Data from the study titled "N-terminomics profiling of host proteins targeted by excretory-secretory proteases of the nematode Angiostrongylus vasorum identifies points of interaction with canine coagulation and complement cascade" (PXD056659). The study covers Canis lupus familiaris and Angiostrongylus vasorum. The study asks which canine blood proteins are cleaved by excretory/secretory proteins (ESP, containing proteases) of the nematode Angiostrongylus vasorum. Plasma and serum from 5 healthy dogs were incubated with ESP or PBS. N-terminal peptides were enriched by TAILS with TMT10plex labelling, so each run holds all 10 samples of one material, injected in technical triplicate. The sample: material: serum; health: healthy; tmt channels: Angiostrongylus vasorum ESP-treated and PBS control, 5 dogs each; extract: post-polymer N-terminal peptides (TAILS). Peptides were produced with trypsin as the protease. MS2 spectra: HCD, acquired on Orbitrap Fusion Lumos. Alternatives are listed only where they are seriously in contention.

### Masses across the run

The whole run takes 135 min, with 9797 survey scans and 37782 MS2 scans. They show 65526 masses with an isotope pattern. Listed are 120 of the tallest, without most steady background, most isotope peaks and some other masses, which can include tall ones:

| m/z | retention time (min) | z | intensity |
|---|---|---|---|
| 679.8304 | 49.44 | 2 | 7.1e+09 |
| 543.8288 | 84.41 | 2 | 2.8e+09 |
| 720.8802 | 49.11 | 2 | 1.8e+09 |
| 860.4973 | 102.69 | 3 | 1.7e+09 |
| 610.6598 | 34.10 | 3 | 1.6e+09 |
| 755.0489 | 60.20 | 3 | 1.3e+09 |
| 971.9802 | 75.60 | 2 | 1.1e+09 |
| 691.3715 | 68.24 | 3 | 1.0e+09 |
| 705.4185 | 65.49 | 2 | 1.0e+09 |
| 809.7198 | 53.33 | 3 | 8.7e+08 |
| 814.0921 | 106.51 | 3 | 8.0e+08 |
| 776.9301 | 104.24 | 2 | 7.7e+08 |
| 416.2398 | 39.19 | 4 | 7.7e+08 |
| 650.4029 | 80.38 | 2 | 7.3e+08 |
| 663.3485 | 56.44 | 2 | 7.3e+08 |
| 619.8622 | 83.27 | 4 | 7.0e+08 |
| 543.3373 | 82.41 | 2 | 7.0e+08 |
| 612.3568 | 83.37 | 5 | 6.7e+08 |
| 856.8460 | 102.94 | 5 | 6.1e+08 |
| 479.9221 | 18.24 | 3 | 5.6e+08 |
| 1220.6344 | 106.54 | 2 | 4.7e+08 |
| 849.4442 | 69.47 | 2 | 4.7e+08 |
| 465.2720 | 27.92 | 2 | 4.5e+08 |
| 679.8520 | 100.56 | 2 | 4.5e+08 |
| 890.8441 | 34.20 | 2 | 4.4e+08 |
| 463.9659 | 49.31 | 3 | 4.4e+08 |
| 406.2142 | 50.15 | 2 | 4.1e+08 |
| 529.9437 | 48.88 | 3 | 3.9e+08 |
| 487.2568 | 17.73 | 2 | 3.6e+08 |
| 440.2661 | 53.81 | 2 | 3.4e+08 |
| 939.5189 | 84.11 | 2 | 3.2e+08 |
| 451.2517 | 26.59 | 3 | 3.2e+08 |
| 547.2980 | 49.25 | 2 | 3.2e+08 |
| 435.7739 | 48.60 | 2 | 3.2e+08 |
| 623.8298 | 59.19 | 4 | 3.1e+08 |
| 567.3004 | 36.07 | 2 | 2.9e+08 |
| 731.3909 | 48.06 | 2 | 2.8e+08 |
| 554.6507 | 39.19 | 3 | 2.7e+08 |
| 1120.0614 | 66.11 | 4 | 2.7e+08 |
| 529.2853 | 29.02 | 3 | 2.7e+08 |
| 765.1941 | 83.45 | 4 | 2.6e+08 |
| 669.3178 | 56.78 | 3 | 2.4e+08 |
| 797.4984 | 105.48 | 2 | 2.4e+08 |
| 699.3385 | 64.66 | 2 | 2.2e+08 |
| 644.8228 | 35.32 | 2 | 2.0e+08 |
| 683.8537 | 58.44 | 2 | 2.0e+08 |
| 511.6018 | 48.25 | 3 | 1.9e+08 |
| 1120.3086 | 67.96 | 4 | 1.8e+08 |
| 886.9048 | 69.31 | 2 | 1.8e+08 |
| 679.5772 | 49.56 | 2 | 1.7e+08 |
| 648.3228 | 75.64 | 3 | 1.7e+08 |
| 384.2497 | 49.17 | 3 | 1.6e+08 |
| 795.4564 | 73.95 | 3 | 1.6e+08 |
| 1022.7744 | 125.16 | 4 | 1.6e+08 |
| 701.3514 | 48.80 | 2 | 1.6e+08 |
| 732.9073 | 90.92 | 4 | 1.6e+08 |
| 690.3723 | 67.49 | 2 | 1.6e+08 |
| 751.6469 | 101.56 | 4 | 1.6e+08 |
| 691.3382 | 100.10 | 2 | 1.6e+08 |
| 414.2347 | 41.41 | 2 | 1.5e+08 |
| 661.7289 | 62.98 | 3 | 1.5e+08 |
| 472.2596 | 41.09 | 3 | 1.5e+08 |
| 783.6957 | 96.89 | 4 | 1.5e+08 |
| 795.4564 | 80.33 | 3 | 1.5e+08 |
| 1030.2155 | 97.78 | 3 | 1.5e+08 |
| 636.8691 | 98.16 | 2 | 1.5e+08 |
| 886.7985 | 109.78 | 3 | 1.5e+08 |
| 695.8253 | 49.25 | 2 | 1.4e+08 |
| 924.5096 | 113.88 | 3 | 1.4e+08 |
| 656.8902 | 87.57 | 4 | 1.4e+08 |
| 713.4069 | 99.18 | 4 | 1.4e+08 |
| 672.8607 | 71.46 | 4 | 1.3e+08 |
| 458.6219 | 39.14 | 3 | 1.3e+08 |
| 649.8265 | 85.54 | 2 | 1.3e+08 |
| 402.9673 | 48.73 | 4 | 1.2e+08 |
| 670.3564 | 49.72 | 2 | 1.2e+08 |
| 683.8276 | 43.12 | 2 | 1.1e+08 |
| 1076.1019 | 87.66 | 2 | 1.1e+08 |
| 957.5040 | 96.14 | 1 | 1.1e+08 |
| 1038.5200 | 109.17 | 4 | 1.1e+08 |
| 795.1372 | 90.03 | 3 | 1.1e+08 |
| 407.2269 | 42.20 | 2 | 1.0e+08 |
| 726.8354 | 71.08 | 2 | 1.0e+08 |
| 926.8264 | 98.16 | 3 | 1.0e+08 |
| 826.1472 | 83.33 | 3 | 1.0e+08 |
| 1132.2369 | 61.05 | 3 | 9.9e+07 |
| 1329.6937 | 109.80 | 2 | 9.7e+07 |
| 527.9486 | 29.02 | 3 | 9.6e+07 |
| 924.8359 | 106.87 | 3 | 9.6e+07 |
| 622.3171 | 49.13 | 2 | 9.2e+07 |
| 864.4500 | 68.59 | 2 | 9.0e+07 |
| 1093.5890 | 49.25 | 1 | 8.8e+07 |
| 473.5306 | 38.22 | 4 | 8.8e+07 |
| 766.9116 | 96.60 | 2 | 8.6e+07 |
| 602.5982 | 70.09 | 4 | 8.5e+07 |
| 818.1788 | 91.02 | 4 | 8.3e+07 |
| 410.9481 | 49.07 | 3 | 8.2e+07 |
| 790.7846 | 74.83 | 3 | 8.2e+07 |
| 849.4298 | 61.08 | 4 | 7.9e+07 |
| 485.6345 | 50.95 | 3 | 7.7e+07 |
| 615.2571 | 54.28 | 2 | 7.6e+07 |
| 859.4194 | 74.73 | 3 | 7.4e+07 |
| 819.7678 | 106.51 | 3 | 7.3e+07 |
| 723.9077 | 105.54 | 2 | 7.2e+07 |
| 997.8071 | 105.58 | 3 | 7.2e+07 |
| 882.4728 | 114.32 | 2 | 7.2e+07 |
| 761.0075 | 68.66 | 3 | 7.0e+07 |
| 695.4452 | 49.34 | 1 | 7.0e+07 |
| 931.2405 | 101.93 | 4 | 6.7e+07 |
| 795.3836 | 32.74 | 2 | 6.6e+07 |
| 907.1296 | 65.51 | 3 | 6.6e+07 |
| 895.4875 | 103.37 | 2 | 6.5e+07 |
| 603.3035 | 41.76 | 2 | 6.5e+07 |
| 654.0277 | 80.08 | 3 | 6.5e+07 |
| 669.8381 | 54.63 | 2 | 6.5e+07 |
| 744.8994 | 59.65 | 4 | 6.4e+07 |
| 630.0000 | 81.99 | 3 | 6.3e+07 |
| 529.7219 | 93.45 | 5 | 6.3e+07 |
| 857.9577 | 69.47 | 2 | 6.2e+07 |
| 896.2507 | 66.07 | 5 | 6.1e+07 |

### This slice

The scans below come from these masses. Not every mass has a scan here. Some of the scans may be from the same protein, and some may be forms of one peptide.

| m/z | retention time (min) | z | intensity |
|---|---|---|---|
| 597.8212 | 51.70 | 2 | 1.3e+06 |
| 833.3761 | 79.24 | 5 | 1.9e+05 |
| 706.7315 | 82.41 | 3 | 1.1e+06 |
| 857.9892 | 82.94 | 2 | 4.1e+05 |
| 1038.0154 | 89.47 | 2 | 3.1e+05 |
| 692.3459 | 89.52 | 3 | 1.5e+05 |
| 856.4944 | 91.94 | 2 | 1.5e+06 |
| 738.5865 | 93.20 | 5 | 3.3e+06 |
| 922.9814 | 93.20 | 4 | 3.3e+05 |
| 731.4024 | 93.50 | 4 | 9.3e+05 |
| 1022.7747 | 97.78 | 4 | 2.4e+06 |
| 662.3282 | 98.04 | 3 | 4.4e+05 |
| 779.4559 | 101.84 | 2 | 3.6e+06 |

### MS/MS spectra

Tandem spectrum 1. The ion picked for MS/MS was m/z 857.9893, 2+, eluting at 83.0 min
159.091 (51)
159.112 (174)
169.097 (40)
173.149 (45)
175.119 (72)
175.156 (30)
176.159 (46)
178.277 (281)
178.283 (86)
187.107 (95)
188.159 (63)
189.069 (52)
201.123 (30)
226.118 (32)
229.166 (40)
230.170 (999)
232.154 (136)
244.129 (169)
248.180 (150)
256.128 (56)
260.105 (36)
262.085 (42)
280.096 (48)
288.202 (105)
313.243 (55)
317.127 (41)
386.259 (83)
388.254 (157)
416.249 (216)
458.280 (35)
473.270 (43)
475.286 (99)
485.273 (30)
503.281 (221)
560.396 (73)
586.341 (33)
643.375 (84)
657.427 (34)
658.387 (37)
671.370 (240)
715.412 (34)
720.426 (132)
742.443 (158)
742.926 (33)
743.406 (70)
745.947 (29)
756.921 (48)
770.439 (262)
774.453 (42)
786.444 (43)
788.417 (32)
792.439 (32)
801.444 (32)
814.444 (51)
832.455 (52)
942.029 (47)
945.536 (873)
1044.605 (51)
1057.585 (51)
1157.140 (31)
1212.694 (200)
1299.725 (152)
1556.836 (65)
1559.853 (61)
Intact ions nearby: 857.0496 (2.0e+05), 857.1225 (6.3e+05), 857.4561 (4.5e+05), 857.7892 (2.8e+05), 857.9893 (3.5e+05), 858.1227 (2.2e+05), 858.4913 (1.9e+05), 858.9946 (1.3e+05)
Peptide matches:
#1 [TMT6plex]-WSPAVPQC[Carbamidomethyl]K[TMT6plex]AL: high, 99%
From: Complement component 4 binding protein alpha (LOC100855476, A0A8C0YYV5, Canis lupus)
Ion assignments:
* 159.09 = immonium W
* 169.10 = internal PA
* 226.12 = internal PQ
* 230.17 = intact tag
* 256.13 = internal SPA
* 388.25 = a1
* 416.25 = b1
* 473.27 = y6++
* 475.29 = a2
* 485.27 = b2-H2O
* 503.28 = b2
* 560.40 = y3
* 643.38 = a4
* 671.37 = b4
* 720.43 = y4
* 742.44 = a5
* 743.41 = internal PQC[Carbamidomethyl]K[TMT6plex]
* 756.92 = b9++
* 770.44 = b5
* 792.44 = b10++
* 814.44 = internal PQC[Carbamidomethyl]K[TMT6plex]A
* 945.54 = y6
* 1044.61 = y7
* 1212.69 = y9
* 1299.73 = y10

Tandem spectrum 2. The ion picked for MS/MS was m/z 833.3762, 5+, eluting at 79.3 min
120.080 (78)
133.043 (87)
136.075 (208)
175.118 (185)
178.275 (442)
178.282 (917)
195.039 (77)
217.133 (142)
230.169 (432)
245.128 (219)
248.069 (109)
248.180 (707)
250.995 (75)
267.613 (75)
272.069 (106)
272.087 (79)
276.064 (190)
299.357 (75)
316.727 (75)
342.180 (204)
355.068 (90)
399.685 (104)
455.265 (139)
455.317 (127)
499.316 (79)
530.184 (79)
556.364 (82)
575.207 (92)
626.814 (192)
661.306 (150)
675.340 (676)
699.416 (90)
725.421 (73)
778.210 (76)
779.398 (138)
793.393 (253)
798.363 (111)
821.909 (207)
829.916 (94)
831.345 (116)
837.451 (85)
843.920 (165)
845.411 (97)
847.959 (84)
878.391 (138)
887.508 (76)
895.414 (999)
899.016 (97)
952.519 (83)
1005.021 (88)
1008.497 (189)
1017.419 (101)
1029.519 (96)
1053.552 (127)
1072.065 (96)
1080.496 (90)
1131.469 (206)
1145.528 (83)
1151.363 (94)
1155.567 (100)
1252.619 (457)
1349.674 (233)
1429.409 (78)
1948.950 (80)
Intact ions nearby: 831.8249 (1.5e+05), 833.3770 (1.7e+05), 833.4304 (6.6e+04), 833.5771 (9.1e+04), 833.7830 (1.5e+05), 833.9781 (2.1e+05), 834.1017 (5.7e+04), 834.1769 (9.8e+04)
Peptide matches:
#1 [TMT6plex]-C[Carbamidomethyl]Q[Ammonia-loss]GDGTWNPK[TMT6plex]TPTC[Carbamidomethyl]DESC[Carbamidomethyl]DYPPFLPHGYHER: very low, 35%
From: Complement component 4 binding protein alpha (LOC100855476, A0A8C0YYV5, Canis lupus), if the peptide is right
Ion assignments:
* 120.08 = immonium F
* 133.04 = immonium C(cam)
* 136.08 = immonium Y
* 175.12 = y1
* 217.13 = internal PF-CO
* 230.17 = intact tag
* 245.13 = internal PF
* 248.07 = internal SC[Carbamidomethyl]
* 276.06 = internal C[Carbamidomethyl]D
* 342.18 = internal PPF
* 399.69 = y6++
* 455.27 = internal PPFL
* 455.32 = internal PK[TMT6plex]
* 556.36 = internal PK[TMT6plex]T
* 626.81 = y10++
* 661.31 = y5
* 675.34 = y11++
* 793.39 = b10++
* 798.36 = y6
* 831.35 = b6
* 843.92 = b11++
* 878.39 = y7-NH3
* 895.41 = y7
* 1008.50 = y8
* 1017.42 = b7
* 1080.50 = b15++
* 1131.47 = b8
* 1155.57 = y9
* 1252.62 = y10
* 1349.67 = y11

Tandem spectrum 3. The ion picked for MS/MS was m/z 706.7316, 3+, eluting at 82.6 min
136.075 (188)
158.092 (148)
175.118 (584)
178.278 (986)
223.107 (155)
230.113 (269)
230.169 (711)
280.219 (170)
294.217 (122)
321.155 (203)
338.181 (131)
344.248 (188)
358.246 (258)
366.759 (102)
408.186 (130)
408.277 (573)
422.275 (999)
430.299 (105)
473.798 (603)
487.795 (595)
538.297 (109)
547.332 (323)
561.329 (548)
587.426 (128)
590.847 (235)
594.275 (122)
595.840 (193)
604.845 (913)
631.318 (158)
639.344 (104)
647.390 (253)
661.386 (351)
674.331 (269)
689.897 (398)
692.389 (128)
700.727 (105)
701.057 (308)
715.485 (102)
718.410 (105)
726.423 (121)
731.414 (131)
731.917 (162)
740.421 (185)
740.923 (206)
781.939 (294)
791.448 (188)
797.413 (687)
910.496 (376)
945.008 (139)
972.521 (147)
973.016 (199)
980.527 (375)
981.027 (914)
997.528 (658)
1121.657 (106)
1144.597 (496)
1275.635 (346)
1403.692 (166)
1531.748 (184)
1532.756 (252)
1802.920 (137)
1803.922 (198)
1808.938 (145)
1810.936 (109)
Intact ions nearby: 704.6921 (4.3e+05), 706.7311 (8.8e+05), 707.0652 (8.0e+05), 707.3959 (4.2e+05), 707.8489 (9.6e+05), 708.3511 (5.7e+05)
Peptide matches:
#1 [TMT6plex]-K[TMT6plex]QQMFSIGTTLSYR: high, 99%
From: Complement component 4 binding protein alpha (LOC100855476, A0A8C0YYV5, Canis lupus)
Ion assignments:
* 136.08 = immonium Y
* 158.09 = y1-NH3
* 175.12 = y1
* 230.17 = intact tag
* 294.22 = b1++
* 321.16 = y2-NH3
* 338.18 = y2
* 358.25 = b2++
* 408.19 = y3-NH3
* 422.28 = b3++
* 487.80 = b4++
* 538.30 = y4
* 561.33 = b5++
* 587.43 = b1
* 595.84 = b6-H2O++
* 604.85 = b6++
* 639.34 = y5
* 661.39 = b7++
* 689.90 = b8++
* 700.73 = precursor-H2O+++
* 701.06 = precursor-NH3+++
* 715.49 = b2
* 731.41 = b9-H2O++
* 731.92 = b9-H2O++ isotope
* 740.42 = b9++
* 740.92 = b9++ isotope
* 781.94 = b10-H2O++
* 797.41 = y7
* 910.50 = y8
* 997.53 = y9
* 1121.66 = b5
* 1144.60 = y10
* 1275.64 = y11
* 1403.69 = y12
* 1531.75 = y13
* 1532.76 = y13 isotope

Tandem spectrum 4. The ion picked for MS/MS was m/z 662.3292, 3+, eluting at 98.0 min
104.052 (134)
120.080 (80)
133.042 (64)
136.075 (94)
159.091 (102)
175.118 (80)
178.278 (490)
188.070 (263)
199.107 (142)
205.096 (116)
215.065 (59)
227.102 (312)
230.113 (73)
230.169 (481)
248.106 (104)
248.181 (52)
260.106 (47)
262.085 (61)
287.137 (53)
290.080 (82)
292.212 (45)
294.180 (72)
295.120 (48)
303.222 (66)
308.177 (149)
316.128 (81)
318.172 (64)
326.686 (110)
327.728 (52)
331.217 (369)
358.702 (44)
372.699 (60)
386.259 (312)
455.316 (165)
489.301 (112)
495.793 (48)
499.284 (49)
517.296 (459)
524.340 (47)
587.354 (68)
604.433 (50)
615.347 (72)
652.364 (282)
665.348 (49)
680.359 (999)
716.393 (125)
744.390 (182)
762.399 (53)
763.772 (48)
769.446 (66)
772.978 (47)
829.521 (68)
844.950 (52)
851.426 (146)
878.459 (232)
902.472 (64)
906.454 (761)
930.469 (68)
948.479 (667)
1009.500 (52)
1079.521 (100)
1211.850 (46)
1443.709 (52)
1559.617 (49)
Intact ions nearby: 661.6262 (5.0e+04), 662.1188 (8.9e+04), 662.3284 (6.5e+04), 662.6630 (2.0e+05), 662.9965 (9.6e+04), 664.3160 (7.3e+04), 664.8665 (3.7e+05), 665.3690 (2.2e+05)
Peptide matches:
#1 [TMT6plex]-TWYPEMPK[TMT6plex]C[Carbamidomethyl]EW: high, 99%
From: Complement component 4 binding protein alpha (LOC100855476, A0A8C0YYV5, Canis lupus)
Ion assignments:
* 104.05 = immonium M
* 133.04 = immonium C(cam)
* 136.08 = immonium Y
* 159.09 = immonium W
* 199.11 = internal PE-CO
* 205.10 = y1
* 227.10 = internal PE
* 230.17 = intact tag
* 262.09 = internal C[Carbamidomethyl]E-CO
* 290.08 = internal C[Carbamidomethyl]E
* 303.22 = a1
* 316.13 = y2-H2O
* 331.22 = b1
* 455.32 = internal PK[TMT6plex]
* 489.30 = a2
* 499.28 = b2-H2O
* 517.30 = b2
* 615.35 = internal PK[TMT6plex]C[Carbamidomethyl]
* 652.36 = a3
* 680.36 = b3
* 744.39 = internal PK[TMT6plex]C[Carbamidomethyl]E
* 851.43 = y4
* 878.46 = a5
* 906.45 = b5
* 930.47 = y5-H2O
* 948.48 = y5
* 1079.52 = y6

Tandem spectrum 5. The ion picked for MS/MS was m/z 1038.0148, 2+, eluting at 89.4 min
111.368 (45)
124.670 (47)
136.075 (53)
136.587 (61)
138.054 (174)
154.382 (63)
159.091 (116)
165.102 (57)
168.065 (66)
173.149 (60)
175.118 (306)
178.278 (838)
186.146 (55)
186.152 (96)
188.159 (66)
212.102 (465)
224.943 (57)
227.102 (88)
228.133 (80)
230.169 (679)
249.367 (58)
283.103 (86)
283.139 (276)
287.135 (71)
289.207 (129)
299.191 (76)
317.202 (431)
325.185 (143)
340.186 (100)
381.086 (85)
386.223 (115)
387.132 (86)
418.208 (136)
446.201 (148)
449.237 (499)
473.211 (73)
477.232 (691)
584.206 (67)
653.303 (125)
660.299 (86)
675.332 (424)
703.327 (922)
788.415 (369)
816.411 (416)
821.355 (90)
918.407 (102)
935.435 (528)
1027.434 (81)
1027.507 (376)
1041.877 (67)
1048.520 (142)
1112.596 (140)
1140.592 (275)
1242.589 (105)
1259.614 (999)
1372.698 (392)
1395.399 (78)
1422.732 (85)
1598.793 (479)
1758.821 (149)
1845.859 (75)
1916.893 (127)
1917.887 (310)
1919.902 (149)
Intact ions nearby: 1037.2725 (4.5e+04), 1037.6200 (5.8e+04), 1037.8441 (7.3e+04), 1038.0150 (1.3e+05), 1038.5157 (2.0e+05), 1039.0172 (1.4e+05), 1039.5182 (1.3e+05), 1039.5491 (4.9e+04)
Peptide matches:
#1 [TMT6plex]-SC[Carbamidomethyl]PELPNIPNAYWER: high, 99%
From: Complement component 4 binding protein alpha (LOC100855476, A0A8C0YYV5, Canis lupus)
Ion assignments:
* 136.08 = immonium Y
* 159.09 = immonium W
* 175.12 = y1
* 212.10 = internal PN
* 227.10 = internal PE
* 228.13 = internal NI
* 230.17 = intact tag
* 283.14 = internal PNA
* 287.14 = y2-NH3
* 289.21 = a1
* 317.20 = b1
* 325.19 = internal LPN
* 340.19 = internal PEL
* 387.13 = internal C[Carbamidomethyl]PE
* 446.20 = internal PNAY
* 449.24 = a2
* 473.21 = y3-NH3
* 477.23 = b2
* 653.30 = y4
* 675.33 = a4
* 703.33 = b4
* 788.42 = a5
* 816.41 = b5
* 821.36 = y6-NH3
* 918.41 = y7-NH3
* 935.44 = y7
* 1027.51 = b7
* 1048.52 = y8
* 1112.60 = a8
* 1140.59 = b8
* 1242.59 = y10-NH3
* 1259.61 = y10
* 1372.70 = y11
* 1422.73 = b11
* 1598.79 = y13
* 1758.82 = y14

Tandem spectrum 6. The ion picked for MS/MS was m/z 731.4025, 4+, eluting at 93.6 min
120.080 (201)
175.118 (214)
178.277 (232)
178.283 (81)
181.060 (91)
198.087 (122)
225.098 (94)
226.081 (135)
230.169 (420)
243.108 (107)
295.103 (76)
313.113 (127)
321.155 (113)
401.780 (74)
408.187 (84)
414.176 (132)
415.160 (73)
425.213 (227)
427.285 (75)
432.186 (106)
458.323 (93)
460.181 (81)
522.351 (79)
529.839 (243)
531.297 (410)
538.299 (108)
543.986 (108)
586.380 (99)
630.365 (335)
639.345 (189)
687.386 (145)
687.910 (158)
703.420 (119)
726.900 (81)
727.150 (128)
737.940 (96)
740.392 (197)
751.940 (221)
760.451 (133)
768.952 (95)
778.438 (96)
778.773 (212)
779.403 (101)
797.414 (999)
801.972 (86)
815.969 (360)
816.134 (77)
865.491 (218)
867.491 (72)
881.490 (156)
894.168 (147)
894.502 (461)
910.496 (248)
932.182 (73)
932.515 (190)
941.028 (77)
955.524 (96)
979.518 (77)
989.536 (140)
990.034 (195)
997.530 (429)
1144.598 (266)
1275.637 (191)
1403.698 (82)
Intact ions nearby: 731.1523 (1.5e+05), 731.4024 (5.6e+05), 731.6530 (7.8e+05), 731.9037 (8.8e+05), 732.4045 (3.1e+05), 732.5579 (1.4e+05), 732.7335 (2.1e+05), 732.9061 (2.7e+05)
Against scan 3, this peptide measures about 804.41 Da heavier. Recurring here: scan 3's y4, y5, y7, y8, y9, y10, y11 and y12. Moved by the same mass, divided by the ion's charge: scan 3's b2++ to 760.45 (b9++ here).
Peptide matches:
#1 QNSFLSK[TMT6plex]K[TMT6plex]QQMFSIGTTLSYR: high, 99%
From: Complement component 4 binding protein alpha (LOC100855476, A0A8C0YYV5, Canis lupus)
Ion assignments:
* 120.08 = immonium F
* 175.12 = y1
* 225.10 = b2-H2O
* 226.08 = b2-NH3
* 230.17 = intact tag
* 243.11 = b2
* 313.11 = b3-NH3
* 321.16 = y2-NH3
* 408.19 = y3-NH3
* 425.21 = y3
* 460.18 = b4-NH3
* 538.30 = y4
* 639.35 = y5
* 687.91 = b8-NH3++
* 726.90 = precursor-H2O++++
* 727.15 = precursor-NH3++++
* 740.39 = y6
* 751.94 = b9-NH3++
* 760.45 = b9++
* 778.44 = y16+++
* 778.77 = y16+++ isotope
* 779.40 = y7-H2O
* 797.41 = y7
* 815.97 = b10-NH3++
* 816.13 = y17+++
* 881.49 = b11-NH3++
* 894.17 = y19+++
* 910.50 = y8
* 932.18 = y20+++
* 932.52 = y20+++ isotope
* 979.52 = y9-H2O
* 997.53 = y9
* 1144.60 = y10
* 1275.64 = y11
* 1403.70 = y12

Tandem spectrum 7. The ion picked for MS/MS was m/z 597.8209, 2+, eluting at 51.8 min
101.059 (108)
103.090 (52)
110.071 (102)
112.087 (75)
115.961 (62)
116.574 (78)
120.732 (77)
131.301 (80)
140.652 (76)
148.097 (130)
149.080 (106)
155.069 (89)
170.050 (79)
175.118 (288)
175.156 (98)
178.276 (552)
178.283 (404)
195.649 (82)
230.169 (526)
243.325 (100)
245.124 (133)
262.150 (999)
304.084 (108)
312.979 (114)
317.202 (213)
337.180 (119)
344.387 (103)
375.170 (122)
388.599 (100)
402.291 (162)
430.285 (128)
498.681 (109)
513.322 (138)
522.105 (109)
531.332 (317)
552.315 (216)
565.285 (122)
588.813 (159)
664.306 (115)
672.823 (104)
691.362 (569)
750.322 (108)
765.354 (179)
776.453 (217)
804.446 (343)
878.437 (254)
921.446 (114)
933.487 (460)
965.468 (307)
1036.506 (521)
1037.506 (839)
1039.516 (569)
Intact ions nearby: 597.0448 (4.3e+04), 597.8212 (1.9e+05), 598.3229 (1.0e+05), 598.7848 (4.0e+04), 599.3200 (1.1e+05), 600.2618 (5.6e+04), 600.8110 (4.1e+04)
Peptide matches:
#1 [TMT6plex]-SITC[Carbamidomethyl]LESR: high, 99%
From: Complement component 4 binding protein alpha (LOC100855476, A0A8C0YYV5, Canis lupus)
Ion assignments:
* 112.09 = immonium R-NH3
* 175.12 = y1
* 230.17 = intact tag
* 245.12 = y2-NH3
* 262.15 = y2
* 317.20 = b1
* 375.17 = internal ITC[Carbamidomethyl]
* 402.29 = a2
* 430.29 = b2
* 513.32 = b3-H2O
* 531.33 = b3
* 588.81 = precursor-H2O++
* 664.31 = y5
* 691.36 = b4
* 765.35 = y6
* 776.45 = a5
* 804.45 = b5
* 878.44 = y7
* 933.49 = b6

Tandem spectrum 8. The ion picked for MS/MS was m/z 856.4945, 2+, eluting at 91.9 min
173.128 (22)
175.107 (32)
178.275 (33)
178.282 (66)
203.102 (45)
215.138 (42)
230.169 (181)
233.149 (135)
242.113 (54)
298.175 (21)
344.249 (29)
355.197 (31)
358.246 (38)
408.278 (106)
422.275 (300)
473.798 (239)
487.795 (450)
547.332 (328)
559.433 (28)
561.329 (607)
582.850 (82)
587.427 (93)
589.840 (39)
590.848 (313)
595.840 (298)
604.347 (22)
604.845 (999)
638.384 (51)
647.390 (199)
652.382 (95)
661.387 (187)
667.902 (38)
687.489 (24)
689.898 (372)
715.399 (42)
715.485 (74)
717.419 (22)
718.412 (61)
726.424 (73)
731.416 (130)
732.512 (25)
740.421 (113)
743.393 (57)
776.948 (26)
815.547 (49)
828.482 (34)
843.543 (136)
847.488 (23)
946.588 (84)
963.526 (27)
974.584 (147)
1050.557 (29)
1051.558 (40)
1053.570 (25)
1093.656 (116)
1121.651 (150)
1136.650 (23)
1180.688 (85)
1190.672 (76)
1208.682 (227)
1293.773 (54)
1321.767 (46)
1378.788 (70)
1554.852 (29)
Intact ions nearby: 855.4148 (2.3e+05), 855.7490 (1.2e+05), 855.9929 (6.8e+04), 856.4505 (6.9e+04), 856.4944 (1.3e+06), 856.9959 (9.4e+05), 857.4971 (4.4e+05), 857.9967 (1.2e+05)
Compared with scan 3, the neutral mass is about 406.20 Da lighter. Recurring here: scan 3's b1, b2, b5, b5++, b6++, b7++, b8++ and b9++. Shifted by that mass: that scan's y5 to 233.15 (y2 here).
Peptide matches:
#1 [TMT6plex]-K[TMT6plex]QQMFSIGTTL: high, 99%
From: Complement component 4 binding protein alpha (LOC100855476, A0A8C0YYV5, Canis lupus)
Ion assignments:
* 175.11 = internal TT-CO
* 203.10 = internal TT
* 215.14 = y2-H2O
* 230.17 = intact tag
* 233.15 = y2
* 559.43 = a1
* 561.33 = b5++
* 587.43 = b1
* 595.84 = b6-H2O++
* 604.85 = b6++
* 652.38 = b7-H2O++
* 661.39 = b7++
* 687.49 = a2
* 689.90 = b8++
* 715.49 = b2
* 731.42 = b9-H2O++
* 740.42 = b9++
* 815.55 = a3
* 843.54 = b3
* 847.49 = precursor-H2O++
* 946.59 = a4
* 974.58 = b4
* 1093.66 = a5
* 1121.65 = b5
* 1180.69 = a6
* 1190.67 = b6-H2O
* 1208.68 = b6
* 1293.77 = a7
* 1321.77 = b7
* 1378.79 = b8

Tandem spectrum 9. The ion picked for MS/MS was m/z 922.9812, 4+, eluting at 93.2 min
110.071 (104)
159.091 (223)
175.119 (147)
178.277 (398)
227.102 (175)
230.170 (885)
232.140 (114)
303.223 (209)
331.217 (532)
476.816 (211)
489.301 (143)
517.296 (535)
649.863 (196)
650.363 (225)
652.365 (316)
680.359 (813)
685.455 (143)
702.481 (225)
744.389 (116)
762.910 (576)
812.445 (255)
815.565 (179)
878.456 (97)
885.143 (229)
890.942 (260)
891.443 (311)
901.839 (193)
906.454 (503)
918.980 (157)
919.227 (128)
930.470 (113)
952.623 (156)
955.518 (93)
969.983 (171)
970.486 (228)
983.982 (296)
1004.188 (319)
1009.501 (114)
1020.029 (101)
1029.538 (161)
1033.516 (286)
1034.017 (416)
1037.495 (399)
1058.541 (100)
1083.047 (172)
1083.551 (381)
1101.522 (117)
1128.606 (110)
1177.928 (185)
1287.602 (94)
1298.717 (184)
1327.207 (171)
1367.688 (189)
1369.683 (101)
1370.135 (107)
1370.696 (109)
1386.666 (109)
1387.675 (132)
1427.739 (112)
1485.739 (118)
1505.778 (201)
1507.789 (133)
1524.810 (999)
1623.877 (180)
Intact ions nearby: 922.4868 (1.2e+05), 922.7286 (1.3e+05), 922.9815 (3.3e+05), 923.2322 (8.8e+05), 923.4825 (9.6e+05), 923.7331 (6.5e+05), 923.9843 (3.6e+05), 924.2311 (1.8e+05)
Against scan 4, the neutral mass is about 1703.93 Da heavier. Recurring here: that scan's b1, b2, b3 and b5.
Peptide matches:
#1 [TMT6plex]-TWYPEMPK[TMT6plex]C[Carbamidomethyl]EWVVPEGC[Carbamidomethyl]EHILK[TMT6plex]GR: high, 99%
From: Complement component 4 binding protein alpha (LOC100855476, A0A8C0YYV5, Canis lupus)
Ion assignments:
* 110.07 = immonium H
* 159.09 = immonium W
* 175.12 = y1
* 227.10 = internal PE
* 230.17 = intact tag
* 232.14 = y2
* 303.22 = a1
* 331.22 = b1
* 476.82 = y6++
* 489.30 = a2
* 517.30 = b2
* 649.86 = y9++
* 650.36 = y9++ isotope
* 652.37 = a3
* 680.36 = b3
* 685.46 = y4-NH3
* 702.48 = y4
* 744.39 = internal PK[TMT6plex]C[Carbamidomethyl]E
* 762.91 = y11++
* 812.45 = y12++
* 815.57 = y5
* 878.46 = a5
* 890.94 = b10++
* 891.44 = b10++ isotope
* 906.45 = b5
* 930.47 = internal PK[TMT6plex]C[Carbamidomethyl]EW
* 952.62 = y6
* 983.98 = b11++
* 1009.50 = a6
* 1029.54 = internal PK[TMT6plex]C[Carbamidomethyl]EWV
* 1033.52 = b12++
* 1034.02 = b12++ isotope
* 1037.50 = b6
* 1083.05 = b13++
* 1083.55 = b13++ isotope
* 1298.72 = y9
* 1507.79 = y11-NH3
* 1524.81 = y11
* 1623.88 = y12

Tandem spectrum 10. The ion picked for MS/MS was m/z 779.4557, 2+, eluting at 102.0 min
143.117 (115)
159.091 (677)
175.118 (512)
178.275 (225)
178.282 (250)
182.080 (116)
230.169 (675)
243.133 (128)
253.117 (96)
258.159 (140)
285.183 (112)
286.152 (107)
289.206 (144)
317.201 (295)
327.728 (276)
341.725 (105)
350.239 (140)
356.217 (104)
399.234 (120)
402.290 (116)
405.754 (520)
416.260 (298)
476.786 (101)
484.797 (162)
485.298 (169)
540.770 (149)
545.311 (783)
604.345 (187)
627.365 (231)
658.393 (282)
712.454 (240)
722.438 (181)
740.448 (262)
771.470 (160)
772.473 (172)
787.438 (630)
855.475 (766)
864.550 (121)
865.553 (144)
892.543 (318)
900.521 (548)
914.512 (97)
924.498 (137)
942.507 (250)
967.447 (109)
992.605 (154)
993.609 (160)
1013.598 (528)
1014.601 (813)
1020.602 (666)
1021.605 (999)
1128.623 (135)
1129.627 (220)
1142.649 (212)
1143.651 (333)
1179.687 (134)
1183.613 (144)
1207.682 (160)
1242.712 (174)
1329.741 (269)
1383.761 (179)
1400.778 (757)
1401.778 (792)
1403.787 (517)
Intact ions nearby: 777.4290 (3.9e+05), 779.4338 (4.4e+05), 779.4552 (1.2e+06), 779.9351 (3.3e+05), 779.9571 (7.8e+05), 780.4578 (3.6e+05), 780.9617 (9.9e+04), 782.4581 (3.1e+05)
Peptide matches:
#1 [TMT6plex]-SLDIELLELQR: high, 99%
From: Complement component 4 binding protein alpha (LOC100855476, A0A8C0YYV5, Canis lupus)
Ion assignments:
* 175.12 = y1
* 230.17 = intact tag
* 286.15 = y2-NH3
* 289.21 = a1
* 317.20 = b1
* 356.22 = internal IEL
* 399.23 = y3-NH3
* 402.29 = a2
* 416.26 = y3
* 545.31 = b3
* 658.39 = b4
* 771.47 = y6
* 787.44 = b5
* 900.52 = b6
* 1013.60 = b7
* 1128.62 = y9
* 1142.65 = b8

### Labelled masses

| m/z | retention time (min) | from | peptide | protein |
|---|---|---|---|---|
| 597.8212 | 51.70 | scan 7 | [TMT6plex]-SITC[Carbamidomethyl]LESR | Complement component 4 binding protein alpha (A0A8C0YYV5) |
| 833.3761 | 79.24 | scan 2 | [TMT6plex]-C[Carbamidomethyl]Q[Ammonia-loss]GDGTWNPK[TMT6plex]TPTC[Carbamidomethyl]DESC[Carbamidomethyl]DYPPFLPHGYHER (only a guess) | Complement component 4 binding protein alpha (A0A8C0YYV5), if the peptide is right |
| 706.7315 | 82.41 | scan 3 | [TMT6plex]-K[TMT6plex]QQMFSIGTTLSYR | Complement component 4 binding protein alpha (A0A8C0YYV5) |
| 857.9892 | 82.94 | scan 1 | [TMT6plex]-WSPAVPQC[Carbamidomethyl]K[TMT6plex]AL | Complement component 4 binding protein alpha (A0A8C0YYV5) |
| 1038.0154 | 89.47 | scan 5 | [TMT6plex]-SC[Carbamidomethyl]PELPNIPNAYWER | Complement component 4 binding protein alpha (A0A8C0YYV5) |
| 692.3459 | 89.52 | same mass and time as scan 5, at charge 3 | [TMT6plex]-SC[Carbamidomethyl]PELPNIPNAYWER | Complement component 4 binding protein alpha (A0A8C0YYV5) |
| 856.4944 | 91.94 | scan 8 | [TMT6plex]-K[TMT6plex]QQMFSIGTTL | Complement component 4 binding protein alpha (A0A8C0YYV5) |
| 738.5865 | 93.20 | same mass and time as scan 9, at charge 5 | [TMT6plex]-TWYPEMPK[TMT6plex]C[Carbamidomethyl]EWVVPEGC[Carbamidomethyl]EHILK[TMT6plex]GR | Complement component 4 binding protein alpha (A0A8C0YYV5) |
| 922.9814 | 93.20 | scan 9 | [TMT6plex]-TWYPEMPK[TMT6plex]C[Carbamidomethyl]EWVVPEGC[Carbamidomethyl]EHILK[TMT6plex]GR | Complement component 4 binding protein alpha (A0A8C0YYV5) |
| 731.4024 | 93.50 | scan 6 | QNSFLSK[TMT6plex]K[TMT6plex]QQMFSIGTTLSYR | Complement component 4 binding protein alpha (A0A8C0YYV5) |
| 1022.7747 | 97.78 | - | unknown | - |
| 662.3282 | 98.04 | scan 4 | [TMT6plex]-TWYPEMPK[TMT6plex]C[Carbamidomethyl]EW | Complement component 4 binding protein alpha (A0A8C0YYV5) |
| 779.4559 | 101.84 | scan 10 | [TMT6plex]-SLDIELLELQR | Complement component 4 binding protein alpha (A0A8C0YYV5) |

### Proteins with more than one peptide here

- Scans 1, 3, 4, 5, 6, 7, 8, 9 and 10: 9 peptides of Complement component 4 binding protein alpha (LOC100855476, A0A8C0YYV5, Canis lupus). These scans cover residues 305-340, 482-492, 531-562 and 584-594 of its 606 residues. Scan 2 may belong here too.